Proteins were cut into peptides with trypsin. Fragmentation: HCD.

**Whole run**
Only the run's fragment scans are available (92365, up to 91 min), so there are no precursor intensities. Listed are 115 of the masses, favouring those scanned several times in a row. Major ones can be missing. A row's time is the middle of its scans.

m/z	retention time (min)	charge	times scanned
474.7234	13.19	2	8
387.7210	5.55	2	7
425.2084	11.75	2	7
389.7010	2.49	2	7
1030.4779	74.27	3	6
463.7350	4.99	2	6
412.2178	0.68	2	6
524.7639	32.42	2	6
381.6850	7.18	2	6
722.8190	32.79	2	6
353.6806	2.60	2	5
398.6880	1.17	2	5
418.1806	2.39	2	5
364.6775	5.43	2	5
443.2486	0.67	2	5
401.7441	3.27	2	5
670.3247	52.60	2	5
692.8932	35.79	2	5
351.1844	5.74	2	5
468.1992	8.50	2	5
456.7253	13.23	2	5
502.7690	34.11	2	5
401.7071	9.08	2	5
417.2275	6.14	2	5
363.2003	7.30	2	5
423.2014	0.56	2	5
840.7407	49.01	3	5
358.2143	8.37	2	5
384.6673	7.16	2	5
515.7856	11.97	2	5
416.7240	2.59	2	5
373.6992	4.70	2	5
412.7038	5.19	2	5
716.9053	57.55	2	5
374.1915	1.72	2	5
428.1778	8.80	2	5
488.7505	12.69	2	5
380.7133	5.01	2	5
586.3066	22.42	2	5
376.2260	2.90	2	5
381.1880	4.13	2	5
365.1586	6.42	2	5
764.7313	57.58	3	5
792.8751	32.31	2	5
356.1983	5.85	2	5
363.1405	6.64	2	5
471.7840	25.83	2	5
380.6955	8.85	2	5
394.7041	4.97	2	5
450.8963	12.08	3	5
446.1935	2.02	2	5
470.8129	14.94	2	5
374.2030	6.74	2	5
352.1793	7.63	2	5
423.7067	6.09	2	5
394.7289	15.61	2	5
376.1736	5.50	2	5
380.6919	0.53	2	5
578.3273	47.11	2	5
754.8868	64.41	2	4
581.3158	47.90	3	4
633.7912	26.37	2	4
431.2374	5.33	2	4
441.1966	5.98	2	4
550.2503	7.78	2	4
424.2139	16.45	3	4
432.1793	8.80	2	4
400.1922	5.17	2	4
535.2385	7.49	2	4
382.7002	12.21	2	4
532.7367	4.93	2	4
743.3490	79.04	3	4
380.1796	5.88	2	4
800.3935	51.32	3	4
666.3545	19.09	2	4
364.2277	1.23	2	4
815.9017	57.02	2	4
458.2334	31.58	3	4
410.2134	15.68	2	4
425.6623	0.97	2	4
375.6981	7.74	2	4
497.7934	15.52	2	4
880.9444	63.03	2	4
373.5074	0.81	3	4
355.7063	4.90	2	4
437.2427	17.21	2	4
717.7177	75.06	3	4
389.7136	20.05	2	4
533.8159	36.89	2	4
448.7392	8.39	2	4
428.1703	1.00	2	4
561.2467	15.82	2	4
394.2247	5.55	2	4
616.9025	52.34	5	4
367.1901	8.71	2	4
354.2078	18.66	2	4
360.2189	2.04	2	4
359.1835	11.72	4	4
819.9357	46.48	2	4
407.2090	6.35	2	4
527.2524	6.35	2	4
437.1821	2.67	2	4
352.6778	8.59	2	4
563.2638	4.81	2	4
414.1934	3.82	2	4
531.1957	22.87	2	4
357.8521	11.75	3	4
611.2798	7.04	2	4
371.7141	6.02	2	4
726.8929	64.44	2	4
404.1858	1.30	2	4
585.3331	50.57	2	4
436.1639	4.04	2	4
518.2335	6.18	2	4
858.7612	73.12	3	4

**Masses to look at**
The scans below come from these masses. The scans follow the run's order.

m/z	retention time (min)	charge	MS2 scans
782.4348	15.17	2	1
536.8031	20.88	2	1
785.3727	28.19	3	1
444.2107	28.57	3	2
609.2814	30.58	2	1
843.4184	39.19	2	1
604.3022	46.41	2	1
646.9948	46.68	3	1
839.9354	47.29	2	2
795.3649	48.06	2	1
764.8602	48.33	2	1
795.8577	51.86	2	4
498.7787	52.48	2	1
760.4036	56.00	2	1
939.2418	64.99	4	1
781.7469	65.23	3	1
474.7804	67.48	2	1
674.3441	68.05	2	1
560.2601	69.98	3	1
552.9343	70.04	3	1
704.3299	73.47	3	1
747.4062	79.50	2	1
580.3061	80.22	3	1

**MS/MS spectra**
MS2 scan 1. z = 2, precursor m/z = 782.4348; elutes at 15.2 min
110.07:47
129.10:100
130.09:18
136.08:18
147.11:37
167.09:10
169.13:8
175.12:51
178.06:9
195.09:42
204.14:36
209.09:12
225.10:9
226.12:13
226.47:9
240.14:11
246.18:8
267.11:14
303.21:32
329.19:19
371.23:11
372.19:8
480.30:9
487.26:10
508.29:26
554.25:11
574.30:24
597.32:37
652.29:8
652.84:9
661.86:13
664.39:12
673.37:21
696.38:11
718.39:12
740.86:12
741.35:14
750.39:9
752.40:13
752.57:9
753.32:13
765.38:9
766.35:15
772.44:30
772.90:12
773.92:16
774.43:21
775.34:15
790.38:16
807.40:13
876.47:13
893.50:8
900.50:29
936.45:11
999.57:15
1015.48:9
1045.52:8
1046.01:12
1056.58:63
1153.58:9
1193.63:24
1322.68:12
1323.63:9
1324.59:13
Best candidate: KLEHGVQVVSGTPGR (99%)
Fragment matches:
110.07:47 immonium H
129.10:100 ?
130.09:18 ?
136.08:18 ?
147.11:37 ?
167.09:10 internal HG-CO
169.13:8 ?
175.12:51 y1
178.06:9 ?
195.09:42 internal HG
204.14:36 ?
209.09:12 ?
225.10:9 ?
226.12:13 ?
226.47:9 ?
240.14:11 ?
246.18:8 ?
267.11:14 internal EH
303.21:32 ?
329.19:19 y3
371.23:11 b3
372.19:8 ?
480.30:9 a4
487.26:10 y5
508.29:26 b4
554.25:11 ?
574.30:24 y6
597.32:37 y12++
652.29:8 ?
652.84:9 y13-H2O++
661.86:13 y13++
664.39:12 b6
673.37:21 y7
696.38:11 ?
718.39:12 y14++
740.86:12 ?
741.35:14 ?
750.39:9 ?
752.40:13 ?
752.57:9 ?
753.32:13 ?
765.38:9 ?
766.35:15 ?
772.44:30 y8
772.90:12 ?
773.92:16 p-NH3++
774.43:21 b7-H2O
775.34:15 ?
790.38:16 ?
807.40:13 ?
876.47:13 ?
893.50:8 ?
900.50:29 y9
936.45:11 ?
999.57:15 y10
1015.48:9 ?
1045.52:8 ?
1046.01:12 ?
1056.58:63 y11
1153.58:9 ?
1193.63:24 y12
1322.68:12 y13
1323.63:9 ?
1324.59:13 ?

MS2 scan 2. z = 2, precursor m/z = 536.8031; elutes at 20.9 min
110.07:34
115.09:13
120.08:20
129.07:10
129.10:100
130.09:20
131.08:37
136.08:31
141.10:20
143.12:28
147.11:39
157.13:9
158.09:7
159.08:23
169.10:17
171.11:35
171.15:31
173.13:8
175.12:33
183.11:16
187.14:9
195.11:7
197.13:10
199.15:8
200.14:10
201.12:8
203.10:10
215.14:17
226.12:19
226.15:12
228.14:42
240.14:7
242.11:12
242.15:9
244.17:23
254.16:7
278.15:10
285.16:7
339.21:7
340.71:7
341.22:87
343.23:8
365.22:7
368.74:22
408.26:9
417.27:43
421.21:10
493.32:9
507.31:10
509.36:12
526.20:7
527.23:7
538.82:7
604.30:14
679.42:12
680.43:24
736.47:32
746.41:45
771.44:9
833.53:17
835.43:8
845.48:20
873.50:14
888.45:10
Best candidate: GAVVGSVQEVK (90%)
Fragment matches:
110.07:34 ?
115.09:13 ?
120.08:20 ?
129.07:10 b2
129.10:100 y1-H2O
130.09:20 y1-NH3
131.08:37 ?
136.08:31 ?
141.10:20 ?
143.12:28 ?
147.11:39 y1
157.13:9 ?
158.09:7 ?
159.08:23 ?
169.10:17 ?
171.11:35 ?
171.15:31 ?
173.13:8 ?
175.12:33 ?
183.11:16 ?
187.14:9 ?
195.11:7 ?
197.13:10 ?
199.15:8 ?
200.14:10 a3
201.12:8 ?
203.10:10 ?
215.14:17 ?
226.12:19 ?
226.15:12 ?
228.14:42 b3
240.14:7 ?
242.11:12 ?
242.15:9 ?
244.17:23 ?
254.16:7 ?
278.15:10 ?
285.16:7 ?
339.21:7 ?
340.71:7 ?
341.22:87 ?
343.23:8 ?
365.22:7 ?
368.74:22 ?
408.26:9 ?
417.27:43 ?
421.21:10 ?
493.32:9 ?
507.31:10 ?
509.36:12 ?
526.20:7 ?
527.23:7 ?
538.82:7 ?
604.30:14 ?
679.42:12 ?
680.43:24 ?
736.47:32 ?
746.41:45 y7
771.44:9 ?
833.53:17 ?
835.43:8 ?
845.48:20 y8
873.50:14 ?
888.45:10 ?

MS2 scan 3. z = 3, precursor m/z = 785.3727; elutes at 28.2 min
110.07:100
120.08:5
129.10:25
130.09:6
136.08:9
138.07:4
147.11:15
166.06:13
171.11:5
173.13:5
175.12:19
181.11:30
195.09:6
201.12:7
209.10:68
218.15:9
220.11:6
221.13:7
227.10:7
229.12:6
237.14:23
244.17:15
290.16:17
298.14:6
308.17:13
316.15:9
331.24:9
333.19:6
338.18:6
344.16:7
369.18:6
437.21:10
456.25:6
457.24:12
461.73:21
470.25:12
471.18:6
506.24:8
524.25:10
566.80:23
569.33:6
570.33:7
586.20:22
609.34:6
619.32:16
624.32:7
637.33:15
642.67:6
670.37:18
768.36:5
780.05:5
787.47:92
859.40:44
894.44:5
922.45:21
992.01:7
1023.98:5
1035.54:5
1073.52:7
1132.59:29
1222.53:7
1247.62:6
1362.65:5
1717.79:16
Best candidate: HAVESIPEEDDPLHDTVHASR (99%)
Fragment matches:
110.07:100 immonium H
120.08:5 ?
129.10:25 ?
130.09:6 ?
136.08:9 ?
138.07:4 ?
147.11:15 ?
166.06:13 ?
171.11:5 internal AV
173.13:5 internal SI-CO
175.12:19 y1
181.11:30 a2
195.09:6 ?
201.12:7 internal SI
209.10:68 b2
218.15:9 ?
220.11:6 ?
221.13:7 ?
227.10:7 internal PE
229.12:6 internal VE
237.14:23 internal VH
244.17:15 ?
290.16:17 b3-H2O
298.14:6 internal VES-H2O
308.17:13 b3
316.15:9 internal VES
331.24:9 ?
333.19:6 y3
338.18:6 internal TVH
344.16:7 ?
369.18:6 ?
437.21:10 b4
456.25:6 ?
457.24:12 ?
461.73:21 y8++
470.25:12 y4
471.18:6 internal PEED
506.24:8 b5-H2O
524.25:10 b5
566.80:23 y10++
569.33:6 ?
570.33:7 ?
586.20:22 internal PEEDD
609.34:6 a6
619.32:16 b6-H2O
624.32:7 y11++
637.33:15 b6
642.67:6 ?
670.37:18 y6
768.36:5 y7-NH3
780.05:5 ?
787.47:92 ?
859.40:44 y15++
894.44:5 ?
922.45:21 y8
992.01:7 ?
1023.98:5 y18++
1035.54:5 y9
1073.52:7 y19++
1132.59:29 y10
1222.53:7 b11
1247.62:6 y11
1362.65:5 y12
1717.79:16 y15

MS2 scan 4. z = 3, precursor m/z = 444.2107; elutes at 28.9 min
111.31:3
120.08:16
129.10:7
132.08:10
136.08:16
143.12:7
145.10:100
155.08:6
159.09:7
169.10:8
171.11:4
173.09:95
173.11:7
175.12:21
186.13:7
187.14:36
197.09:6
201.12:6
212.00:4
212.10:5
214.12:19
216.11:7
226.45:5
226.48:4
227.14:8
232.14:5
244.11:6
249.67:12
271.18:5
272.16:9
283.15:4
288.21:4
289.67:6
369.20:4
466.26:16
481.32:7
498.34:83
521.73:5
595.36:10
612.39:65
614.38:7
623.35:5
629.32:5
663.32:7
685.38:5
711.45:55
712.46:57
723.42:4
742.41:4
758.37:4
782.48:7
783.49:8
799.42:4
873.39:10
Best candidate: TLGWDEYPHGR (50%); alternatively TIGWDEYPHGR (50%)
Fragment matches under the best match:
111.31:3 ?
120.08:16 ?
129.10:7 ?
132.08:10 ?
136.08:16 immonium Y
143.12:7 ?
145.10:100 ?
155.08:6 ?
159.09:7 immonium W
169.10:8 ?
171.11:4 ?
173.09:95 ?
173.11:7 ?
175.12:21 y1
186.13:7 ?
187.14:36 a2
197.09:6 ?
201.12:6 ?
212.00:4 ?
212.10:5 ?
214.12:19 ?
216.11:7 ?
226.45:5 ?
226.48:4 ?
227.14:8 ?
232.14:5 y2
244.11:6 ?
249.67:12 ?
271.18:5 ?
272.16:9 b3
283.15:4 ?
288.21:4 ?
289.67:6 ?
369.20:4 y3
466.26:16 y4
481.32:7 ?
498.34:83 ?
521.73:5 y8-NH3++
595.36:10 ?
612.39:65 ?
614.38:7 ?
623.35:5 ?
629.32:5 y5
663.32:7 ?
685.38:5 ?
711.45:55 ?
712.46:57 ?
723.42:4 ?
742.41:4 ?
758.37:4 y6
782.48:7 ?
783.49:8 ?
799.42:4 ?
873.39:10 y7

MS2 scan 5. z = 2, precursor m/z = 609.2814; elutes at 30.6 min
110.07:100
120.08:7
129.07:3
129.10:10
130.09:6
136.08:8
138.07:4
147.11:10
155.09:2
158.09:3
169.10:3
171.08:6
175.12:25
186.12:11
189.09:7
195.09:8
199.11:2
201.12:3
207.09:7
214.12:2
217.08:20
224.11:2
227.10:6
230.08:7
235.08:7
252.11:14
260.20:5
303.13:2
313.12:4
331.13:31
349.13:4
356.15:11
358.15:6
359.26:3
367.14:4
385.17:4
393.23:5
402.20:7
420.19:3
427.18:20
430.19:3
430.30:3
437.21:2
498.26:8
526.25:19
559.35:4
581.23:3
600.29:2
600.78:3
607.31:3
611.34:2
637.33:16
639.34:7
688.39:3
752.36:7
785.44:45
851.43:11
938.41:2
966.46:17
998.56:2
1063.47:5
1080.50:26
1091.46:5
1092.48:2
Best candidate: HNDVDSIFDR (99%)
Fragment matches:
110.07:100 immonium H
120.08:7 immonium F
129.07:3 ?
129.10:10 ?
130.09:6 ?
136.08:8 ?
138.07:4 ?
147.11:10 ?
155.09:2 ?
158.09:3 y1-NH3
169.10:3 ?
171.08:6 ?
175.12:25 y1
186.12:11 ?
189.09:7 ?
195.09:8 ?
199.11:2 ?
201.12:3 internal SI
207.09:7 ?
214.12:2 ?
217.08:20 ?
224.11:2 a2
227.10:6 ?
230.08:7 internal ND
235.08:7 b2-NH3
252.11:14 b2
260.20:5 ?
303.13:2 ?
313.12:4 ?
331.13:31 ?
349.13:4 b3-H2O
356.15:11 ?
358.15:6 ?
359.26:3 ?
367.14:4 b3
385.17:4 ?
393.23:5 ?
402.20:7 ?
420.19:3 y3-NH3
427.18:20 ?
430.19:3 ?
430.30:3 ?
437.21:2 y3
498.26:8 ?
526.25:19 ?
559.35:4 ?
581.23:3 b5
600.29:2 p-H2O++
600.78:3 ?
607.31:3 ?
611.34:2 ?
637.33:16 y5
639.34:7 ?
688.39:3 ?
752.36:7 y6
785.44:45 ?
851.43:11 y7
938.41:2 ?
966.46:17 y8
998.56:2 ?
1063.47:5 y9-NH3
1080.50:26 y9
1091.46:5 ?
1092.48:2 ?
Probably mixed in: TDNVPEEAVIK (2+, m/z 607.82): y1 147.11, b2 217.08, y2 260.20, b3 331.13, y3 359.26, b4 430.19, y4 430.30, y5 559.35, y6 688.39, y7 785.44, y9 998.56

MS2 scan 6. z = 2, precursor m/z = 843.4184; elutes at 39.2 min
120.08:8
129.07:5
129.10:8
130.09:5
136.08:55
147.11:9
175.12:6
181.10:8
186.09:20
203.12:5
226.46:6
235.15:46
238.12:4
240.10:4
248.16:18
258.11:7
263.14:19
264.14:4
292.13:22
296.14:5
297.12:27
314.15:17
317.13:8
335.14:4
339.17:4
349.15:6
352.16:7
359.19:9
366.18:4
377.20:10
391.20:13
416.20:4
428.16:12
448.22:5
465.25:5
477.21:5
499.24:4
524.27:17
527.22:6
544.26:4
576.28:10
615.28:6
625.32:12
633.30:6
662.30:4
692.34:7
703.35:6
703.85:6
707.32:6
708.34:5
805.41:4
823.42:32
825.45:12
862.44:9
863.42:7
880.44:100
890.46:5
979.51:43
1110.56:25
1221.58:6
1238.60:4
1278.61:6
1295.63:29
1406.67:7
Best candidate: VYQGQMVGPTTFETK (90%)
Fragment matches:
120.08:8 immonium F
129.07:5 ?
129.10:8 y1-H2O
130.09:5 y1-NH3
136.08:55 immonium Y
147.11:9 y1
175.12:6 ?
181.10:8 ?
186.09:20 internal QG
203.12:5 ?
226.46:6 ?
235.15:46 a2
238.12:4 ?
240.10:4 ?
248.16:18 y2
258.11:7 ?
263.14:19 b2
264.14:4 ?
292.13:22 internal YQ
296.14:5 ?
297.12:27 ?
314.15:17 internal QGQ
317.13:8 internal GQM
335.14:4 ?
339.17:4 ?
349.15:6 internal YQG
352.16:7 ?
359.19:9 y3-H2O
366.18:4 ?
377.20:10 y3
391.20:13 b3
416.20:4 internal GQMV
428.16:12 ?
448.22:5 b4
465.25:5 ?
477.21:5 internal YQGQ
499.24:4 ?
524.27:17 y4
527.22:6 ?
544.26:4 ?
576.28:10 b5
615.28:6 ?
625.32:12 y5
633.30:6 ?
662.30:4 ?
692.34:7 ?
703.35:6 y13-H2O++
703.85:6 y13-H2O++ isotope
707.32:6 b6
708.34:5 ?
805.41:4 y7-H2O
823.42:32 y7
825.45:12 ?
862.44:9 y8-H2O
863.42:7 b8
880.44:100 y8
890.46:5 ?
979.51:43 y9
1110.56:25 y10
1221.58:6 y11-NH3
1238.60:4 ?
1278.61:6 y12-NH3
1295.63:29 y12
1406.67:7 y13-NH3

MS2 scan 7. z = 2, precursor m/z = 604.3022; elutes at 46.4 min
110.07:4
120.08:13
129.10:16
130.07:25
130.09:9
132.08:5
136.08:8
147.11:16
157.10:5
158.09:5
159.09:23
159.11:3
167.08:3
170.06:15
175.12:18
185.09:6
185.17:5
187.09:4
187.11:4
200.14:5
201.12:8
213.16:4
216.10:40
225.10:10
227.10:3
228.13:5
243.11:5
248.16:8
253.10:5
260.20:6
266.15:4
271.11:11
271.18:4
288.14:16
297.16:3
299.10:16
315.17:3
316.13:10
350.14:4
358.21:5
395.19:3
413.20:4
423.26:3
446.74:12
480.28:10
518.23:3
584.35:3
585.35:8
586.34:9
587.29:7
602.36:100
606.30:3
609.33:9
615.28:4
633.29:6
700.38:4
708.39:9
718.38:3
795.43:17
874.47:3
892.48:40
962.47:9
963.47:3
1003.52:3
Best candidate: WEPSVEGYLK (99%)
Fragment matches:
110.07:4 ?
120.08:13 ?
129.10:16 y1-H2O
130.07:25 ?
130.09:9 y1-NH3
132.08:5 ?
136.08:8 immonium Y
147.11:16 y1
157.10:5 ?
158.09:5 ?
159.09:23 immonium W
159.11:3 ?
167.08:3 ?
170.06:15 ?
175.12:18 ?
185.09:6 ?
185.17:5 ?
187.09:4 ?
187.11:4 ?
200.14:5 ?
201.12:8 ?
213.16:4 ?
216.10:40 ?
225.10:10 ?
227.10:3 ?
228.13:5 ?
243.11:5 ?
248.16:8 ?
253.10:5 ?
260.20:6 y2
266.15:4 ?
271.11:11 ?
271.18:4 ?
288.14:16 a2
297.16:3 ?
299.10:16 ?
315.17:3 ?
316.13:10 b2
350.14:4 internal EGY
358.21:5 ?
395.19:3 ?
413.20:4 internal EPSV
423.26:3 y3
446.74:12 y8++
480.28:10 y4
518.23:3 ?
584.35:3 ?
585.35:8 ?
586.34:9 ?
587.29:7 ?
602.36:100 ?
606.30:3 ?
609.33:9 y5
615.28:4 ?
633.29:6 internal PSVEGY
700.38:4 ?
708.39:9 y6
718.38:3 ?
795.43:17 y7
874.47:3 y8-H2O
892.48:40 y8
962.47:9 ?
963.47:3 ?
1003.52:3 y9-H2O

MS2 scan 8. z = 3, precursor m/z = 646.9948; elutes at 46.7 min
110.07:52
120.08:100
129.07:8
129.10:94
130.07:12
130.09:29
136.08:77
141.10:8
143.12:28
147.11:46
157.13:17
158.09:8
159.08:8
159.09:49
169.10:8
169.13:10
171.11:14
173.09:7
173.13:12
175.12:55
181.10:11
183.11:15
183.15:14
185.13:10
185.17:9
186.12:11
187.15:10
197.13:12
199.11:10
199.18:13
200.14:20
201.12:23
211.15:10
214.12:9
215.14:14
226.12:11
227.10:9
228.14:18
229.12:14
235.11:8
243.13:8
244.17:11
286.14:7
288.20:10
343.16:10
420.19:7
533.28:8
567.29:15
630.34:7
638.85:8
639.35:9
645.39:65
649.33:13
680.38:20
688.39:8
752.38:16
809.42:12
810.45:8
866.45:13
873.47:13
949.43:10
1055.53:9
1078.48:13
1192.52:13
Best candidate: SLVHGSVEYTWLQTYR (90%)
Fragment matches:
110.07:52 immonium H
120.08:100 ?
129.07:8 ?
129.10:94 ?
130.07:12 ?
130.09:29 ?
136.08:77 immonium Y
141.10:8 ?
143.12:28 ?
147.11:46 ?
157.13:17 ?
158.09:8 y1-NH3
159.08:8 ?
159.09:49 immonium W
169.10:8 ?
169.13:10 ?
171.11:14 ?
173.09:7 ?
173.13:12 a2
175.12:55 y1
181.10:11 ?
183.11:15 b2-H2O
183.15:14 ?
185.13:10 ?
185.17:9 ?
186.12:11 ?
187.15:10 ?
197.13:12 ?
199.11:10 ?
199.18:13 ?
200.14:20 ?
201.12:23 b2
211.15:10 ?
214.12:9 ?
215.14:14 ?
226.12:11 ?
227.10:9 ?
228.14:18 ?
229.12:14 ?
235.11:8 ?
243.13:8 ?
244.17:11 ?
286.14:7 ?
288.20:10 ?
343.16:10 ?
420.19:7 ?
533.28:8 ?
567.29:15 y4
630.34:7 ?
638.85:8 ?
639.35:9 ?
645.39:65 ?
649.33:13 ?
680.38:20 b7
688.39:8 ?
752.38:16 ?
809.42:12 b8
810.45:8 ?
866.45:13 y6
873.47:13 ?
949.43:10 ?
1055.53:9 b10-H2O
1078.48:13 ?
1192.52:13 ?

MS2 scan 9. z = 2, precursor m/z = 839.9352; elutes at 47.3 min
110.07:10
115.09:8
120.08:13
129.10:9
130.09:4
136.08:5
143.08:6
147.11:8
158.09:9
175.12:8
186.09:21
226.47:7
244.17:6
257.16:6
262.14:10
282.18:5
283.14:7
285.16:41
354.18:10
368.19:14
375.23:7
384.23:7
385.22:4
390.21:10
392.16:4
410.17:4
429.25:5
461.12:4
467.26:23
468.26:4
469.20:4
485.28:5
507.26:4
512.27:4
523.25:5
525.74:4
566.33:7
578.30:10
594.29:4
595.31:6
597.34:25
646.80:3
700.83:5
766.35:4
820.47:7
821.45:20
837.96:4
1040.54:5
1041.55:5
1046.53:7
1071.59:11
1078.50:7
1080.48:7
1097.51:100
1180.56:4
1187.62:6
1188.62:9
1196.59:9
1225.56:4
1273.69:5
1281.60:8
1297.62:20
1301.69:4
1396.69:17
Best candidate: LTYETPEGVVSLQSR (90%)
Fragment matches:
110.07:10 ?
115.09:8 ?
120.08:13 ?
129.10:9 ?
130.09:4 ?
136.08:5 immonium Y
143.08:6 ?
147.11:8 ?
158.09:9 y1-NH3
175.12:8 y1
186.09:21 ?
226.47:7 ?
244.17:6 ?
257.16:6 ?
262.14:10 ?
282.18:5 ?
283.14:7 ?
285.16:41 ?
354.18:10 ?
368.19:14 ?
375.23:7 ?
384.23:7 ?
385.22:4 ?
390.21:10 y3
392.16:4 ?
410.17:4 ?
429.25:5 ?
461.12:4 ?
467.26:23 ?
468.26:4 ?
469.20:4 ?
485.28:5 y4-H2O
507.26:4 ?
512.27:4 ?
523.25:5 ?
525.74:4 ?
566.33:7 ?
578.30:10 y11-NH3++
594.29:4 ?
595.31:6 ?
597.34:25 ?
646.80:3 ?
700.83:5 ?
766.35:4 ?
820.47:7 ?
821.45:20 ?
837.96:4 ?
1040.54:5 ?
1041.55:5 ?
1046.53:7 ?
1071.59:11 y10
1078.50:7 ?
1080.48:7 ?
1097.51:100 ?
1180.56:4 ?
1187.62:6 ?
1188.62:9 ?
1196.59:9 ?
1225.56:4 ?
1273.69:5 ?
1281.60:8 ?
1297.62:20 ?
1301.69:4 y12
1396.69:17 ?

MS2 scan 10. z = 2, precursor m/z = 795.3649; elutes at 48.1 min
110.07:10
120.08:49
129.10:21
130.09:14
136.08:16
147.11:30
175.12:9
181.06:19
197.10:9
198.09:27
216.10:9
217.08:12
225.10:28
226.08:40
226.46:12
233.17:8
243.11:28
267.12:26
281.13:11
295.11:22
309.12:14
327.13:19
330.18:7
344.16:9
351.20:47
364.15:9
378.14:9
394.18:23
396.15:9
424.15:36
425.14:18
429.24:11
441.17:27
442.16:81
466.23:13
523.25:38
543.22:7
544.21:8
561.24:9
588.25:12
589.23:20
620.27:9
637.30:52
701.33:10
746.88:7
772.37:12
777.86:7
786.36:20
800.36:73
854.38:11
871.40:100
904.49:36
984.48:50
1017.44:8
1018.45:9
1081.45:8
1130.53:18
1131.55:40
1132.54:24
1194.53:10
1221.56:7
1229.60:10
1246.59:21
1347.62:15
Best candidate: QNTDFLAYNGDGFK (99%)
Fragment matches:
110.07:10 ?
120.08:49 immonium F
129.10:21 y1-H2O
130.09:14 y1-NH3
136.08:16 immonium Y
147.11:30 y1
175.12:9 ?
181.06:19 ?
197.10:9 ?
198.09:27 internal NT-H2O
216.10:9 internal NT
217.08:12 internal TD
225.10:28 b2-H2O
226.08:40 b2-NH3
226.46:12 ?
233.17:8 ?
243.11:28 b2
267.12:26 ?
281.13:11 ?
295.11:22 ?
309.12:14 ?
327.13:19 b3-NH3
330.18:7 ?
344.16:9 b3
351.20:47 y3
364.15:9 internal TDF
378.14:9 ?
394.18:23 ?
396.15:9 ?
424.15:36 ?
425.14:18 ?
429.24:11 ?
441.17:27 b4-H2O
442.16:81 b4-NH3
466.23:13 y4
523.25:38 y5
543.22:7 ?
544.21:8 ?
561.24:9 ?
588.25:12 b5-H2O
589.23:20 b5-NH3
620.27:9 y6-NH3
637.30:52 y6
701.33:10 b6-H2O
746.88:7 ?
772.37:12 b7-H2O
777.86:7 ?
786.36:20 p-H2O++
800.36:73 y7
854.38:11 y8-NH3
871.40:100 y8
904.49:36 ?
984.48:50 y9
1017.44:8 ?
1018.45:9 ?
1081.45:8 ?
1130.53:18 ?
1131.55:40 y10
1132.54:24 ?
1194.53:10 ?
1221.56:7 ?
1229.60:10 ?
1246.59:21 y11
1347.62:15 y12

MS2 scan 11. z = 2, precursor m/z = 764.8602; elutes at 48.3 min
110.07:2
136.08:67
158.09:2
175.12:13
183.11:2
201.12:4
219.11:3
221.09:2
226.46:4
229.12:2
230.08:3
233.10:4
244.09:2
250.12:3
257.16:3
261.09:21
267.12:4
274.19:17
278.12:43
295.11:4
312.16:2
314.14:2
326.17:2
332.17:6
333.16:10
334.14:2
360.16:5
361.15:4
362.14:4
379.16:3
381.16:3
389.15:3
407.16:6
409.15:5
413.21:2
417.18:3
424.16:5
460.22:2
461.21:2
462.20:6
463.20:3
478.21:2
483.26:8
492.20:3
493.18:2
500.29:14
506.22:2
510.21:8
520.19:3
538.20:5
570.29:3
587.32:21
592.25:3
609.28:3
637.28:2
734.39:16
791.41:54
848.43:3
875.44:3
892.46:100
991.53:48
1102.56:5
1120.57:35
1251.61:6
Best candidate: GGYMEVTGFSPEVR (99%)
Fragment matches:
110.07:2 ?
136.08:67 immonium Y
158.09:2 y1-NH3
175.12:13 y1
183.11:2 internal VT-H2O
201.12:4 internal VT
219.11:3 ?
221.09:2 internal GY
226.46:4 ?
229.12:2 internal EV
230.08:3 ?
233.10:4 internal ME-CO
244.09:2 ?
250.12:3 a3
257.16:3 y2-NH3
261.09:21 internal ME
267.12:4 internal YM-CO
274.19:17 y2
278.12:43 b3
295.11:4 internal YM
312.16:2 ?
314.14:2 internal SPE
326.17:2 internal PEV
332.17:6 ?
333.16:10 ?
334.14:2 ?
360.16:5 internal MEV
361.15:4 ?
362.14:4 ?
379.16:3 ?
381.16:3 a4
389.15:3 ?
407.16:6 ?
409.15:5 b4
413.21:2 internal SPEV
417.18:3 ?
424.16:5 internal YME
460.22:2 ?
461.21:2 ?
462.20:6 ?
463.20:3 ?
478.21:2 ?
483.26:8 y4-NH3
492.20:3 ?
493.18:2 ?
500.29:14 y4
506.22:2 ?
510.21:8 a5
520.19:3 b5-H2O
538.20:5 b5
570.29:3 y5-NH3
587.32:21 y5
592.25:3 ?
609.28:3 ?
637.28:2 ?
734.39:16 y6
791.41:54 y7
848.43:3 ?
875.44:3 ?
892.46:100 y8
991.53:48 y9
1102.56:5 y10-H2O
1120.57:35 y10
1251.61:6 y11

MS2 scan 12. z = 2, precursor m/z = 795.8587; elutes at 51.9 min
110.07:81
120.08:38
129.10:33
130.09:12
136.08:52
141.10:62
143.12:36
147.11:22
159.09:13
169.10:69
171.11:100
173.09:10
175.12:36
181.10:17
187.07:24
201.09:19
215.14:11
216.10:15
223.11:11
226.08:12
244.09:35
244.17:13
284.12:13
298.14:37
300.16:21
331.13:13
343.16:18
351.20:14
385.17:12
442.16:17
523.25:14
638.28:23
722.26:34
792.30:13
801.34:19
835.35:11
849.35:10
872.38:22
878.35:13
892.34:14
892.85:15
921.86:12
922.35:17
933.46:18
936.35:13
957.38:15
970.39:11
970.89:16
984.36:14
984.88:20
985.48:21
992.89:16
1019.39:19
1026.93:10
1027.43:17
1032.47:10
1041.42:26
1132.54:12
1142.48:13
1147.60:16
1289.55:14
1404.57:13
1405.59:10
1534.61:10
Relative to scan 10, the neutral mass is about 0.99 Da heavier. The peaks in common include that scan's y1, y3 and y5. Moved by the same mass: scan 10's y6 to 638.28, y7 to 801.34, y8 to 872.38, y9 to 985.48, y10 to 1132.54.
Best candidate: QNTDFLAYN[+0.9840]GDGFK (99%)
Fragment matches:
110.07:81 ?
120.08:38 immonium F
129.10:33 y1-H2O
130.09:12 y1-NH3
136.08:52 immonium Y
141.10:62 ?
143.12:36 ?
147.11:22 y1
159.09:13 ?
169.10:69 ?
171.11:100 ?
173.09:10 ?
175.12:36 ?
181.10:17 ?
187.07:24 ?
201.09:19 ?
215.14:11 ?
216.10:15 ?
223.11:11 ?
226.08:12 b2-NH3
244.09:35 ?
244.17:13 ?
284.12:13 ?
298.14:37 ?
300.16:21 ?
331.13:13 ?
343.16:18 ?
351.20:14 y3
385.17:12 ?
442.16:17 b4-NH3
523.25:14 y5
638.28:23 y6
722.26:34 ?
792.30:13 ?
801.34:19 y7
835.35:11 ?
849.35:10 ?
872.38:22 y8
878.35:13 ?
892.34:14 ?
892.85:15 ?
921.86:12 ?
922.35:17 ?
933.46:18 ?
936.35:13 ?
957.38:15 ?
970.39:11 ?
970.89:16 ?
984.36:14 ?
984.88:20 ?
985.48:21 y9
992.89:16 ?
1019.39:19 ?
1026.93:10 ?
1027.43:17 ?
1032.47:10 ?
1041.42:26 ?
1132.54:12 y10
1142.48:13 ?
1147.60:16 ?
1289.55:14 ?
1404.57:13 ?
1405.59:10 ?
1534.61:10 ?

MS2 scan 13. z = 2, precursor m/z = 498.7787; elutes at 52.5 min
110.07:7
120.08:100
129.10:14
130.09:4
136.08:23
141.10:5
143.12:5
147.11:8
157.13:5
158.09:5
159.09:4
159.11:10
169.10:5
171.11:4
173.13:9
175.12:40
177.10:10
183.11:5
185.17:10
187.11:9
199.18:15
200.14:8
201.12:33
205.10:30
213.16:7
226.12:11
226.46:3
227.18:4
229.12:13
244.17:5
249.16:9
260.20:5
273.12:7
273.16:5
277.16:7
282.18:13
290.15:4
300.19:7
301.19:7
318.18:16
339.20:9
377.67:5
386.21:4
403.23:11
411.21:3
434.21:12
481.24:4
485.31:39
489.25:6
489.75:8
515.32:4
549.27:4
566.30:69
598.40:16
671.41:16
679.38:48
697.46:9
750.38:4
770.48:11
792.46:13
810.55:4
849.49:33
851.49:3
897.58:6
Best candidate: FGLIYIDR (99%)
Fragment matches:
110.07:7 ?
120.08:100 immonium F
129.10:14 ?
130.09:4 ?
136.08:23 immonium Y
141.10:5 ?
143.12:5 internal GL-CO
147.11:8 ?
157.13:5 ?
158.09:5 y1-NH3
159.09:4 ?
159.11:10 ?
169.10:5 ?
171.11:4 internal GL
173.13:9 ?
175.12:40 y1
177.10:10 a2
183.11:5 ?
185.17:10 ?
187.11:9 ?
199.18:15 internal LI-CO
200.14:8 ?
201.12:33 internal ID-CO
205.10:30 b2
213.16:7 ?
226.12:11 ?
226.46:3 ?
227.18:4 internal LI
229.12:13 internal ID
244.17:5 ?
249.16:9 internal IY-CO
260.20:5 ?
273.12:7 y2-NH3
273.16:5 ?
277.16:7 internal IY
282.18:13 ?
290.15:4 y2
300.19:7 ?
301.19:7 ?
318.18:16 b3
339.20:9 ?
377.67:5 ?
386.21:4 y3-NH3
403.23:11 y3
411.21:3 ?
434.21:12 ?
481.24:4 ?
485.31:39 ?
489.25:6 ?
489.75:8 ?
515.32:4 ?
549.27:4 y4-NH3
566.30:69 y4
598.40:16 ?
671.41:16 ?
679.38:48 y5
697.46:9 ?
750.38:4 ?
770.48:11 ?
792.46:13 y6
810.55:4 ?
849.49:33 y7
851.49:3 ?
897.58:6 ?

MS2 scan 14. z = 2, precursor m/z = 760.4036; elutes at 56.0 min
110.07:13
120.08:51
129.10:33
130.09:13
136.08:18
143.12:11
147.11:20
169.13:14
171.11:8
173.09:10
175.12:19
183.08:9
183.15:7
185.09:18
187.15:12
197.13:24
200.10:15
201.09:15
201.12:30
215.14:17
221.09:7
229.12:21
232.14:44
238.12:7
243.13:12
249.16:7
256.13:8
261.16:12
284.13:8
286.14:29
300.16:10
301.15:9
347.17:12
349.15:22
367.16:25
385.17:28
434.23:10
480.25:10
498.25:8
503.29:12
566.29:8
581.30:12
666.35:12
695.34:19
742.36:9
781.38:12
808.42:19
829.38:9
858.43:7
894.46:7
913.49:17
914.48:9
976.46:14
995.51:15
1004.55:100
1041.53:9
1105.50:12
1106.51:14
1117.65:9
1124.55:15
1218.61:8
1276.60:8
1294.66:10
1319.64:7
Best candidate: EATTLPVINFTGEK (99%)
Fragment matches:
110.07:13 ?
120.08:51 immonium F
129.10:33 y1-H2O
130.09:13 y1-NH3
136.08:18 ?
143.12:11 ?
147.11:20 y1
169.13:14 ?
171.11:8 ?
173.09:10 a2
175.12:19 ?
183.08:9 b2-H2O
183.15:7 ?
185.09:18 ?
187.15:12 ?
197.13:24 ?
200.10:15 ?
201.09:15 b2
201.12:30 ?
215.14:17 ?
221.09:7 ?
229.12:21 ?
232.14:44 ?
238.12:7 ?
243.13:12 ?
249.16:7 ?
256.13:8 ?
261.16:12 ?
284.13:8 b3-H2O
286.14:29 ?
300.16:10 ?
301.15:9 ?
347.17:12 ?
349.15:22 ?
367.16:25 ?
385.17:28 b4-H2O
434.23:10 y4
480.25:10 ?
498.25:8 b5-H2O
503.29:12 ?
566.29:8 ?
581.30:12 y5
666.35:12 ?
695.34:19 y6
742.36:9 ?
781.38:12 ?
808.42:19 y7
829.38:9 ?
858.43:7 ?
894.46:7 ?
913.49:17 ?
914.48:9 ?
976.46:14 ?
995.51:15 ?
1004.55:100 y9
1041.53:9 ?
1105.50:12 ?
1106.51:14 ?
1117.65:9 ?
1124.55:15 ?
1218.61:8 ?
1276.60:8 ?
1294.66:10 ?
1319.64:7 ?

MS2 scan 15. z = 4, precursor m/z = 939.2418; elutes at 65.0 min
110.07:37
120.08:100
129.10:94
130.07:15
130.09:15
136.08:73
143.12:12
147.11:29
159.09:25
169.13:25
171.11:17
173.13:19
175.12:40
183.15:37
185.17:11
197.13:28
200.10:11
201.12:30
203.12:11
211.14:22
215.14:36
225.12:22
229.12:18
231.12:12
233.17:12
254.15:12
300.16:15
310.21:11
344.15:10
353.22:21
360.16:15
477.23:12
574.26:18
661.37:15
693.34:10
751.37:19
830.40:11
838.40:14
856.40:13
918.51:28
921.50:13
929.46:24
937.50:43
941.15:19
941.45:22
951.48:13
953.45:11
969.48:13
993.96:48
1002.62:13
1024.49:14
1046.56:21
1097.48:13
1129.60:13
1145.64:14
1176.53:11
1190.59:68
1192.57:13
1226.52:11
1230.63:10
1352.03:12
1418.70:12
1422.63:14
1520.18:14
Best candidate: RPAILADGTYATQSAASETVFSPATVVQGSLTTGNLR at M+3 (60%); alternatively something unlisted (40%)
Fragment matches:
110.07:37 ?
120.08:100 immonium F
129.10:94 ?
130.07:15 ?
130.09:15 ?
136.08:73 immonium Y
143.12:12 ?
147.11:29 ?
159.09:25 ?
169.13:25 ?
171.11:17 ?
173.13:19 ?
175.12:40 y1
183.15:37 ?
185.17:11 ?
197.13:28 ?
200.10:11 ?
201.12:30 ?
203.12:11 ?
211.14:22 ?
215.14:36 ?
225.12:22 ?
229.12:18 ?
231.12:12 ?
233.17:12 ?
254.15:12 ?
300.16:15 internal LAD
310.21:11 ?
344.15:10 ?
353.22:21 ?
360.16:15 ?
477.23:12 ?
574.26:18 ?
661.37:15 y6
693.34:10 ?
751.37:19 ?
830.40:11 ?
838.40:14 ?
856.40:13 ?
918.51:28 y9
921.50:13 ?
929.46:24 ?
937.50:43 ?
941.15:19 ?
941.45:22 ?
951.48:13 ?
953.45:11 ?
969.48:13 ?
993.96:48 ?
1002.62:13 ?
1024.49:14 ?
1046.56:21 y10
1097.48:13 ?
1129.60:13 b11
1145.64:14 y11
1176.53:11 ?
1190.59:68 ?
1192.57:13 ?
1226.52:11 ?
1230.63:10 b12
1352.03:12 ?
1418.70:12 ?
1422.63:14 ?
1520.18:14 ?

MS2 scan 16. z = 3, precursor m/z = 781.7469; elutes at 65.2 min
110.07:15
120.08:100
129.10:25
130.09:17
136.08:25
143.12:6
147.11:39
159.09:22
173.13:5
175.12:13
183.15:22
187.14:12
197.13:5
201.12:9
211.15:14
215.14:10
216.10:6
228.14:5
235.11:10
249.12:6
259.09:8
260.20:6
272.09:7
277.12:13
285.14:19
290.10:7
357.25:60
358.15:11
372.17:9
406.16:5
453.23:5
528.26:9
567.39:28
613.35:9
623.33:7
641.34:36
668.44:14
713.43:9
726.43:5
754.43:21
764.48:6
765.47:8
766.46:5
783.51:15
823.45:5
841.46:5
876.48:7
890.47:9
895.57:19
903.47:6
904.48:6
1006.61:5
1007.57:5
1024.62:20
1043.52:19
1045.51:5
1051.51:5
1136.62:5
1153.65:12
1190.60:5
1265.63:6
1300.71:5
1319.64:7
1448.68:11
Best candidate: FHSVGILSSDFEEINTPLPIK (99%)
Fragment matches:
110.07:15 immonium H
120.08:100 immonium F
129.10:25 y1-H2O
130.09:17 y1-NH3
136.08:25 ?
143.12:6 ?
147.11:39 y1
159.09:22 ?
173.13:5 internal LS-CO
175.12:13 ?
183.15:22 internal PL-CO
187.14:12 ?
197.13:5 ?
201.12:9 internal LS
211.15:14 internal PL
215.14:10 ?
216.10:6 internal NT
228.14:5 internal IN
235.11:10 ?
249.12:6 internal FE-CO
259.09:8 internal EE
260.20:6 y2
272.09:7 internal SSD-H2O
277.12:13 internal FE
285.14:19 b2
290.10:7 internal SSD
357.25:60 y3
358.15:11 ?
372.17:9 b3
406.16:5 internal FEE
453.23:5 b4-H2O
528.26:9 b5
567.39:28 y5
613.35:9 a6
623.33:7 b6-H2O
641.34:36 b6
668.44:14 y6
713.43:9 ?
726.43:5 ?
754.43:21 b7
764.48:6 y7-H2O
765.47:8 y7-NH3
766.46:5 ?
783.51:15 ?
823.45:5 b8-H2O
841.46:5 b8
876.48:7 ?
890.47:9 ?
895.57:19 y8
903.47:6 ?
904.48:6 ?
1006.61:5 y9-H2O
1007.57:5 y9-NH3
1024.62:20 y9
1043.52:19 b10
1045.51:5 ?
1051.51:5 ?
1136.62:5 y10-NH3
1153.65:12 y10
1190.60:5 b11
1265.63:6 ?
1300.71:5 y11
1319.64:7 b12
1448.68:11 b13

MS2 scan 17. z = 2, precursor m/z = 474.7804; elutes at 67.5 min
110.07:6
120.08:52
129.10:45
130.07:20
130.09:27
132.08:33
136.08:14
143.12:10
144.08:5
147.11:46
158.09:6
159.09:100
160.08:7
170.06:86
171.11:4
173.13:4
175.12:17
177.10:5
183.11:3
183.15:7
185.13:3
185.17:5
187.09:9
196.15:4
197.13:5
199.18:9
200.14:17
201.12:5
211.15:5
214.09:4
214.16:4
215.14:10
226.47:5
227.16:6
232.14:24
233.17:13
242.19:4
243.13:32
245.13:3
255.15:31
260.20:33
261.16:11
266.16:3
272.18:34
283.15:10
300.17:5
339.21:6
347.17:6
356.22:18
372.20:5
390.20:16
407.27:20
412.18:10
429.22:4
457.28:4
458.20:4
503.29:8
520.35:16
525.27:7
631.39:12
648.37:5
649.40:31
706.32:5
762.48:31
Best candidate: WLELFLK (50%); alternatively WLELFIK (50%)
Fragment matches under the best match:
110.07:6 ?
120.08:52 immonium F
129.10:45 y1-H2O
130.07:20 ?
130.09:27 y1-NH3
132.08:33 ?
136.08:14 ?
143.12:10 ?
144.08:5 ?
147.11:46 y1
158.09:6 ?
159.09:100 immonium W
160.08:7 ?
170.06:86 ?
171.11:4 ?
173.13:4 ?
175.12:17 ?
177.10:5 ?
183.11:3 ?
183.15:7 ?
185.13:3 ?
185.17:5 ?
187.09:9 ?
196.15:4 ?
197.13:5 ?
199.18:9 ?
200.14:17 ?
201.12:5 ?
211.15:5 ?
214.09:4 ?
214.16:4 ?
215.14:10 internal LE-CO
226.47:5 ?
227.16:6 ?
232.14:24 ?
233.17:13 internal LF-CO
242.19:4 y2-H2O
243.13:32 internal LE
245.13:3 ?
255.15:31 ?
260.20:33 y2
261.16:11 internal LF
266.16:3 ?
272.18:34 a2
283.15:10 ?
300.17:5 b2
339.21:6 ?
347.17:6 ?
356.22:18 internal LEL
372.20:5 internal ELF-H2O
390.20:16 internal ELF
407.27:20 y3
412.18:10 ?
429.22:4 b3
457.28:4 ?
458.20:4 ?
503.29:8 internal LELF
520.35:16 y4
525.27:7 ?
631.39:12 y5-H2O
648.37:5 ?
649.40:31 y5
706.32:5 ?
762.48:31 y6

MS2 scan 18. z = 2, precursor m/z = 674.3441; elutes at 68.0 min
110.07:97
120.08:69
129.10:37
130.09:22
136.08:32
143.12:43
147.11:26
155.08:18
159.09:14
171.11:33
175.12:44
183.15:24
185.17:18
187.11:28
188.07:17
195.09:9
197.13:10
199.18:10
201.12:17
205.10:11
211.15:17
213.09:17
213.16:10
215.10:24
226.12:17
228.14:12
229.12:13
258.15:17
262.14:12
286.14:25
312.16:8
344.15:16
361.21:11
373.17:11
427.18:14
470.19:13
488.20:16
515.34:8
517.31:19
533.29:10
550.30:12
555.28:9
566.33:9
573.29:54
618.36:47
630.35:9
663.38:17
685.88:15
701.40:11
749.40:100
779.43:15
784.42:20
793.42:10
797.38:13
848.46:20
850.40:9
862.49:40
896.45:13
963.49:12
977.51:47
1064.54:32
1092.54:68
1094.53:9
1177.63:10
Best candidate: DVAVLDAMLESGK (90%)
Fragment matches:
110.07:97 ?
120.08:69 ?
129.10:37 y1-H2O
130.09:22 y1-NH3
136.08:32 ?
143.12:43 ?
147.11:26 y1
155.08:18 ?
159.09:14 ?
171.11:33 ?
175.12:44 ?
183.15:24 ?
185.17:18 ?
187.11:28 a2
188.07:17 ?
195.09:9 ?
197.13:10 ?
199.18:10 ?
201.12:17 ?
205.10:11 ?
211.15:17 ?
213.09:17 ?
213.16:10 ?
215.10:24 b2
226.12:17 ?
228.14:12 ?
229.12:13 ?
258.15:17 a3
262.14:12 ?
286.14:25 b3
312.16:8 ?
344.15:16 ?
361.21:11 ?
373.17:11 ?
427.18:14 ?
470.19:13 ?
488.20:16 ?
515.34:8 ?
517.31:19 ?
533.29:10 ?
550.30:12 ?
555.28:9 ?
566.33:9 ?
573.29:54 ?
618.36:47 ?
630.35:9 ?
663.38:17 ?
685.88:15 ?
701.40:11 ?
749.40:100 ?
779.43:15 ?
784.42:20 ?
793.42:10 ?
797.38:13 b8-H2O
848.46:20 ?
850.40:9 y8
862.49:40 ?
896.45:13 ?
963.49:12 y9
977.51:47 ?
1064.54:32 ?
1092.54:68 ?
1094.53:9 ?
1177.63:10 ?

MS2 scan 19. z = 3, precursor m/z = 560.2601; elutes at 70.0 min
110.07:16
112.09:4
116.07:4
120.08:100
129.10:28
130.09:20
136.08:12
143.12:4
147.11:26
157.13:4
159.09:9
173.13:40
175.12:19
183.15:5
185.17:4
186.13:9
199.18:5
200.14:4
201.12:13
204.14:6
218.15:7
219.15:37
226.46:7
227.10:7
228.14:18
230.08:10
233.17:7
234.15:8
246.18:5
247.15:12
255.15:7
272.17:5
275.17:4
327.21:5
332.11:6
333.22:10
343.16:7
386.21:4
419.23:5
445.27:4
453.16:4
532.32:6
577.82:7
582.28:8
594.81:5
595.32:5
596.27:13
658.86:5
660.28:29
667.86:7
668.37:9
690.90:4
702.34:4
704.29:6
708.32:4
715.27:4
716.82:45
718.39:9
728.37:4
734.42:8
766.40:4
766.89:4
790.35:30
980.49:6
Best candidate: VFISDDFDGELFPR and a sodium ion in place of a proton (+21.982 Da), position not fixed by the fragments (90%)
Fragment matches:
110.07:16 ?
112.09:4 immonium R-NH3
116.07:4 ?
120.08:100 immonium F
129.10:28 ?
130.09:20 ?
136.08:12 ?
143.12:4 ?
147.11:26 ?
157.13:4 ?
159.09:9 ?
173.13:40 internal IS-CO
175.12:19 y1
183.15:5 ?
185.17:4 ?
186.13:9 ?
199.18:5 ?
200.14:4 ?
201.12:13 internal IS
204.14:6 ?
218.15:7 ?
219.15:37 a2
226.46:7 ?
227.10:7 ?
228.14:18 ?
230.08:10 ?
233.17:7 ?
234.15:8 ?
246.18:5 ?
247.15:12 b2
255.15:7 y2-NH3
272.17:5 y2
275.17:4 ?
327.21:5 ?
332.11:6 ?
333.22:10 ?
343.16:7 ?
386.21:4 ?
419.23:5 y3
445.27:4 ?
453.16:4 internal ISD[+21.9819]D
532.32:6 y4
577.82:7 ?
582.28:8 ?
594.81:5 ?
595.32:5 ?
596.27:13 ?
658.86:5 ?
660.28:29 y11++
667.86:7 ?
668.37:9 ?
690.90:4 ?
702.34:4 ?
704.29:6 ?
708.32:4 y12-NH3++
715.27:4 ?
716.82:45 y12++
718.39:9 y6
728.37:4 ?
734.42:8 ?
766.40:4 ?
766.89:4 ?
790.35:30 y13++
980.49:6 y8

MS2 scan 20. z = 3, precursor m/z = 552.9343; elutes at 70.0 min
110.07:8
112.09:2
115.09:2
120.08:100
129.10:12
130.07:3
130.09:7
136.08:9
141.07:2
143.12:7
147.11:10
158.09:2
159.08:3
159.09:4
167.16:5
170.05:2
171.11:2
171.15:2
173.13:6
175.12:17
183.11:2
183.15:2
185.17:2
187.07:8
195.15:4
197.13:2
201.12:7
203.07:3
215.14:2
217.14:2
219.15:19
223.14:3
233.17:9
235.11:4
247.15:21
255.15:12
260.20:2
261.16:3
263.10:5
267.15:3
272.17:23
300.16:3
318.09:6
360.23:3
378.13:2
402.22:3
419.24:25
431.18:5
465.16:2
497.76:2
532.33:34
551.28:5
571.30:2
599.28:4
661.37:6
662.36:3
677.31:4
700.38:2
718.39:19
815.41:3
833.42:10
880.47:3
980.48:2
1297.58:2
Relative to scan 19, the neutral mass is about 21.98 Da lighter. The peaks in common include that scan's b2, y1, y2, y3, y4, y6 and y8.
Best candidate: VFISDDFDGELFPR (99%)
Fragment matches:
110.07:8 ?
112.09:2 immonium R-NH3
115.09:2 ?
120.08:100 immonium F
129.10:12 ?
130.07:3 ?
130.09:7 ?
136.08:9 ?
141.07:2 ?
143.12:7 ?
147.11:10 ?
158.09:2 y1-NH3
159.08:3 internal GE-CO
159.09:4 ?
167.16:5 ?
170.05:2 ?
171.11:2 ?
171.15:2 ?
173.13:6 internal IS-CO
175.12:17 y1
183.11:2 internal IS-H2O
183.15:2 ?
185.17:2 ?
187.07:8 internal GE
195.15:4 ?
197.13:2 ?
201.12:7 internal IS
203.07:3 internal SD
215.14:2 ?
217.14:2 ?
219.15:19 a2
223.14:3 ?
233.17:9 internal FI-CO
235.11:4 internal DF-CO
247.15:21 b2
255.15:12 y2-NH3
260.20:2 ?
261.16:3 internal FI
263.10:5 internal DF
267.15:3 ?
272.17:23 y2
300.16:3 internal GEL
318.09:6 internal SDD
360.23:3 b3
378.13:2 internal DDF
402.22:3 y3-NH3
419.24:25 y3
431.18:5 internal ISDD
465.16:2 internal SDDF
497.76:2 ?
532.33:34 y4
551.28:5 ?
571.30:2 ?
599.28:4 ?
661.37:6 y5
662.36:3 ?
677.31:4 ?
700.38:2 y6-H2O
718.39:19 y6
815.41:3 y7-H2O
833.42:10 y7
880.47:3 ?
980.48:2 y8
1297.58:2 y11

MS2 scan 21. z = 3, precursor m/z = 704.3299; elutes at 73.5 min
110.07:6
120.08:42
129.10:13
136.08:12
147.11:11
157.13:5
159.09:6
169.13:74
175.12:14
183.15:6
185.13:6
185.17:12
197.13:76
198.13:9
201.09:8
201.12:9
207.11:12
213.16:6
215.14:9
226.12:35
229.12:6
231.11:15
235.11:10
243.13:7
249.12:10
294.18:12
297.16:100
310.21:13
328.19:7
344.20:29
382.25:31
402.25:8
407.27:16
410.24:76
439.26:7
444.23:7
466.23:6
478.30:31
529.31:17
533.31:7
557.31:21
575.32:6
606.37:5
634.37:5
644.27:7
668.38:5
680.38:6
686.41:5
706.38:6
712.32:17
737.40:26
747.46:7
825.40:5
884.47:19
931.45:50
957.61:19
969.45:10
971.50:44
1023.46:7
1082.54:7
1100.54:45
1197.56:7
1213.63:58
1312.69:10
Best candidate: QAFDEAIAELDT[-18.0106]LGEESYK (15%); alternatively QAFDEAIAELD[-18.0106]TLGEESYK (10%); alternatively QAFD[-18.0106]EAIAELDTLGEESYK (5%); alternatively something unlisted (70%)
Fragment matches under the best match:
110.07:6 ?
120.08:42 immonium F
129.10:13 y1-H2O
136.08:12 immonium Y
147.11:11 y1
157.13:5 ?
159.09:6 ?
169.13:74 ?
175.12:14 ?
183.15:6 ?
185.13:6 ?
185.17:12 ?
197.13:76 ?
198.13:9 ?
201.09:8 ?
201.12:9 ?
207.11:12 ?
213.16:6 ?
215.14:9 ?
226.12:35 ?
229.12:6 ?
231.11:15 ?
235.11:10 ?
243.13:7 ?
249.12:10 ?
294.18:12 ?
297.16:100 ?
310.21:13 ?
328.19:7 ?
344.20:29 ?
382.25:31 ?
402.25:8 ?
407.27:16 ?
410.24:76 ?
439.26:7 ?
444.23:7 ?
466.23:6 ?
478.30:31 ?
529.31:17 ?
533.31:7 ?
557.31:21 ?
575.32:6 ?
606.37:5 ?
634.37:5 ?
644.27:7 b6-H2O
668.38:5 ?
680.38:6 ?
686.41:5 ?
706.38:6 ?
712.32:17 y6
737.40:26 ?
747.46:7 ?
825.40:5 y7
884.47:19 ?
931.45:50 ?
957.61:19 ?
969.45:10 ?
971.50:44 ?
1023.46:7 y9
1082.54:7 ?
1100.54:45 ?
1197.56:7 ?
1213.63:58 ?
1312.69:10 ?

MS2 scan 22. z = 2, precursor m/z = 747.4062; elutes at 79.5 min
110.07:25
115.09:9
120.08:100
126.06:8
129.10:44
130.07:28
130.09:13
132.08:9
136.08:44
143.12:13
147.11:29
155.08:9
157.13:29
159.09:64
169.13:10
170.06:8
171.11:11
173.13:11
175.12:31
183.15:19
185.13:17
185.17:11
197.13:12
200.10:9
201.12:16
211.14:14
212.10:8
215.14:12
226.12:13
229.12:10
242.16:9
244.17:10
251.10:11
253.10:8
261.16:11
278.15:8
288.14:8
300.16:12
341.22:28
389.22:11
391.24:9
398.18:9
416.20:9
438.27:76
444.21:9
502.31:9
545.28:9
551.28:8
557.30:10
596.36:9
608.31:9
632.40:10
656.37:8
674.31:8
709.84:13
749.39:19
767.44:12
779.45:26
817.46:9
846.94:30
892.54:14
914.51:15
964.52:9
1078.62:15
Best candidate: WTQWIFLQLMK (90%)
Fragment matches:
110.07:25 ?
115.09:9 ?
120.08:100 immonium F
126.06:8 ?
129.10:44 y1-H2O
130.07:28 ?
130.09:13 y1-NH3
132.08:9 ?
136.08:44 ?
143.12:13 ?
147.11:29 y1
155.08:9 ?
157.13:29 ?
159.09:64 immonium W
169.13:10 ?
170.06:8 ?
171.11:11 ?
173.13:11 ?
175.12:31 ?
183.15:19 ?
185.13:17 ?
185.17:11 ?
197.13:12 ?
200.10:9 ?
201.12:16 ?
211.14:14 ?
212.10:8 ?
215.14:12 ?
226.12:13 ?
229.12:10 ?
242.16:9 ?
244.17:10 ?
251.10:11 ?
253.10:8 ?
261.16:11 ?
278.15:8 y2
288.14:8 b2
300.16:12 ?
341.22:28 ?
389.22:11 internal FLQ
391.24:9 y3
398.18:9 b3-H2O
416.20:9 b3
438.27:76 ?
444.21:9 ?
502.31:9 internal IFLQ
545.28:9 ?
551.28:8 ?
557.30:10 ?
596.36:9 ?
608.31:9 ?
632.40:10 ?
656.37:8 ?
674.31:8 ?
709.84:13 ?
749.39:19 ?
767.44:12 ?
779.45:26 y6
817.46:9 ?
846.94:30 ?
892.54:14 y7
914.51:15 ?
964.52:9 ?
1078.62:15 y8
Probably mixed in: ALDSGIVAQAALDVFTVEPPPK (3+, m/z 746.74): b2 185.13, y2 244.17, b3 300.16, y3 341.22, y4 438.27, b5 444.21, b6 557.30, y7 767.44, y8 914.51

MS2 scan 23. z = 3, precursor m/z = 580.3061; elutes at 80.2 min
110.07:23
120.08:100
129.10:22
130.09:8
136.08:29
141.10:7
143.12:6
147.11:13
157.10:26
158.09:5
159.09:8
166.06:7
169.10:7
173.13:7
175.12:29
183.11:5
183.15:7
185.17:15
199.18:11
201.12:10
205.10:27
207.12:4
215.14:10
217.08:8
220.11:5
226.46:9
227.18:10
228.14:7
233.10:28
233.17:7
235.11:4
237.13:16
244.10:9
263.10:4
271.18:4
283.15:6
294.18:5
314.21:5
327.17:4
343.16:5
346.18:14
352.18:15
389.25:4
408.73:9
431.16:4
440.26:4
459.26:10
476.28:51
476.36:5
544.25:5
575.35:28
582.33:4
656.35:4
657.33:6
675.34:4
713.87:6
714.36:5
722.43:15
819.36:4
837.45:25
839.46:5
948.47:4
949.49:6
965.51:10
Best candidate: TMILSEVQDFVSTLR (99%)
Fragment matches:
110.07:23 ?
120.08:100 immonium F
129.10:22 ?
130.09:8 ?
136.08:29 ?
141.10:7 ?
143.12:6 ?
147.11:13 ?
157.10:26 ?
158.09:5 y1-NH3
159.09:8 ?
166.06:7 ?
169.10:7 ?
173.13:7 internal LS-CO
175.12:29 y1
183.11:5 internal LS-H2O
183.15:7 ?
185.17:15 ?
199.18:11 internal IL-CO
201.12:10 internal LS
205.10:27 a2
207.12:4 ?
215.14:10 internal TL
217.08:8 internal SE
220.11:5 ?
226.46:9 ?
227.18:10 internal IL
228.14:7 internal VQ
233.10:28 b2
233.17:7 ?
235.11:4 internal DF-CO
237.13:16 ?
244.10:9 internal QD
263.10:4 internal DF
271.18:4 y2-NH3
283.15:6 ?
294.18:5 ?
314.21:5 internal ILS
327.17:4 ?
343.16:5 internal VQD
346.18:14 b3
352.18:15 ?
389.25:4 y3
408.73:9 ?
431.16:4 ?
440.26:4 ?
459.26:10 b4
476.28:51 y4
476.36:5 ?
544.25:5 ?
575.35:28 y5
582.33:4 ?
656.35:4 ?
657.33:6 b6-H2O
675.34:4 b6
713.87:6 ?
714.36:5 ?
722.43:15 y6
819.36:4 ?
837.45:25 y7
839.46:5 ?
948.47:4 ?
949.49:6 ?
965.51:10 y8

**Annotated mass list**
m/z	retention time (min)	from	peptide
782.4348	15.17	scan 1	KLEHGVQVVSGTPGR
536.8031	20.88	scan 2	GAVVGSVQEVK
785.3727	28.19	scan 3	HAVESIPEEDDPLHDTVHASR
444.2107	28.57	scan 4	TLGWDEYPHGR (I or L uncertain)
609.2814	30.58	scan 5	HNDVDSIFDR
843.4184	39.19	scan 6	VYQGQMVGPTTFETK
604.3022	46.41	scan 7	WEPSVEGYLK
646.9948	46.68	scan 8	SLVHGSVEYTWLQTYR
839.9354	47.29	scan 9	LTYETPEGVVSLQSR
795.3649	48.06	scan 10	QNTDFLAYNGDGFK
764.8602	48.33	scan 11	GGYMEVTGFSPEVR
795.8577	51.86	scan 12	QNTDFLAYN[+0.9840]GDGFK
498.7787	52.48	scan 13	FGLIYIDR
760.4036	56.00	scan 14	EATTLPVINFTGEK
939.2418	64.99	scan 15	RPAILADGTYATQSAASETVFSPATVVQGSLTTGNLR at M+3 (uncertain)
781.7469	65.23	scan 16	FHSVGILSSDFEEINTPLPIK
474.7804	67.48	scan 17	WLELFLK (I or L uncertain)
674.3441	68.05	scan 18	DVAVLDAMLESGK
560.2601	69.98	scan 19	VFISDDFDGELFPR, carrying a sodium ion in place of a proton (+21.982 Da) at an undetermined site
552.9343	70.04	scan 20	VFISDDFDGELFPR
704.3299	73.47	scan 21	QAFDEAIAELDT[-18.0106]LGEESYK (only a guess)
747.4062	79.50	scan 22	WTQWIFLQLMK
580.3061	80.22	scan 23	TMILSEVQDFVSTLR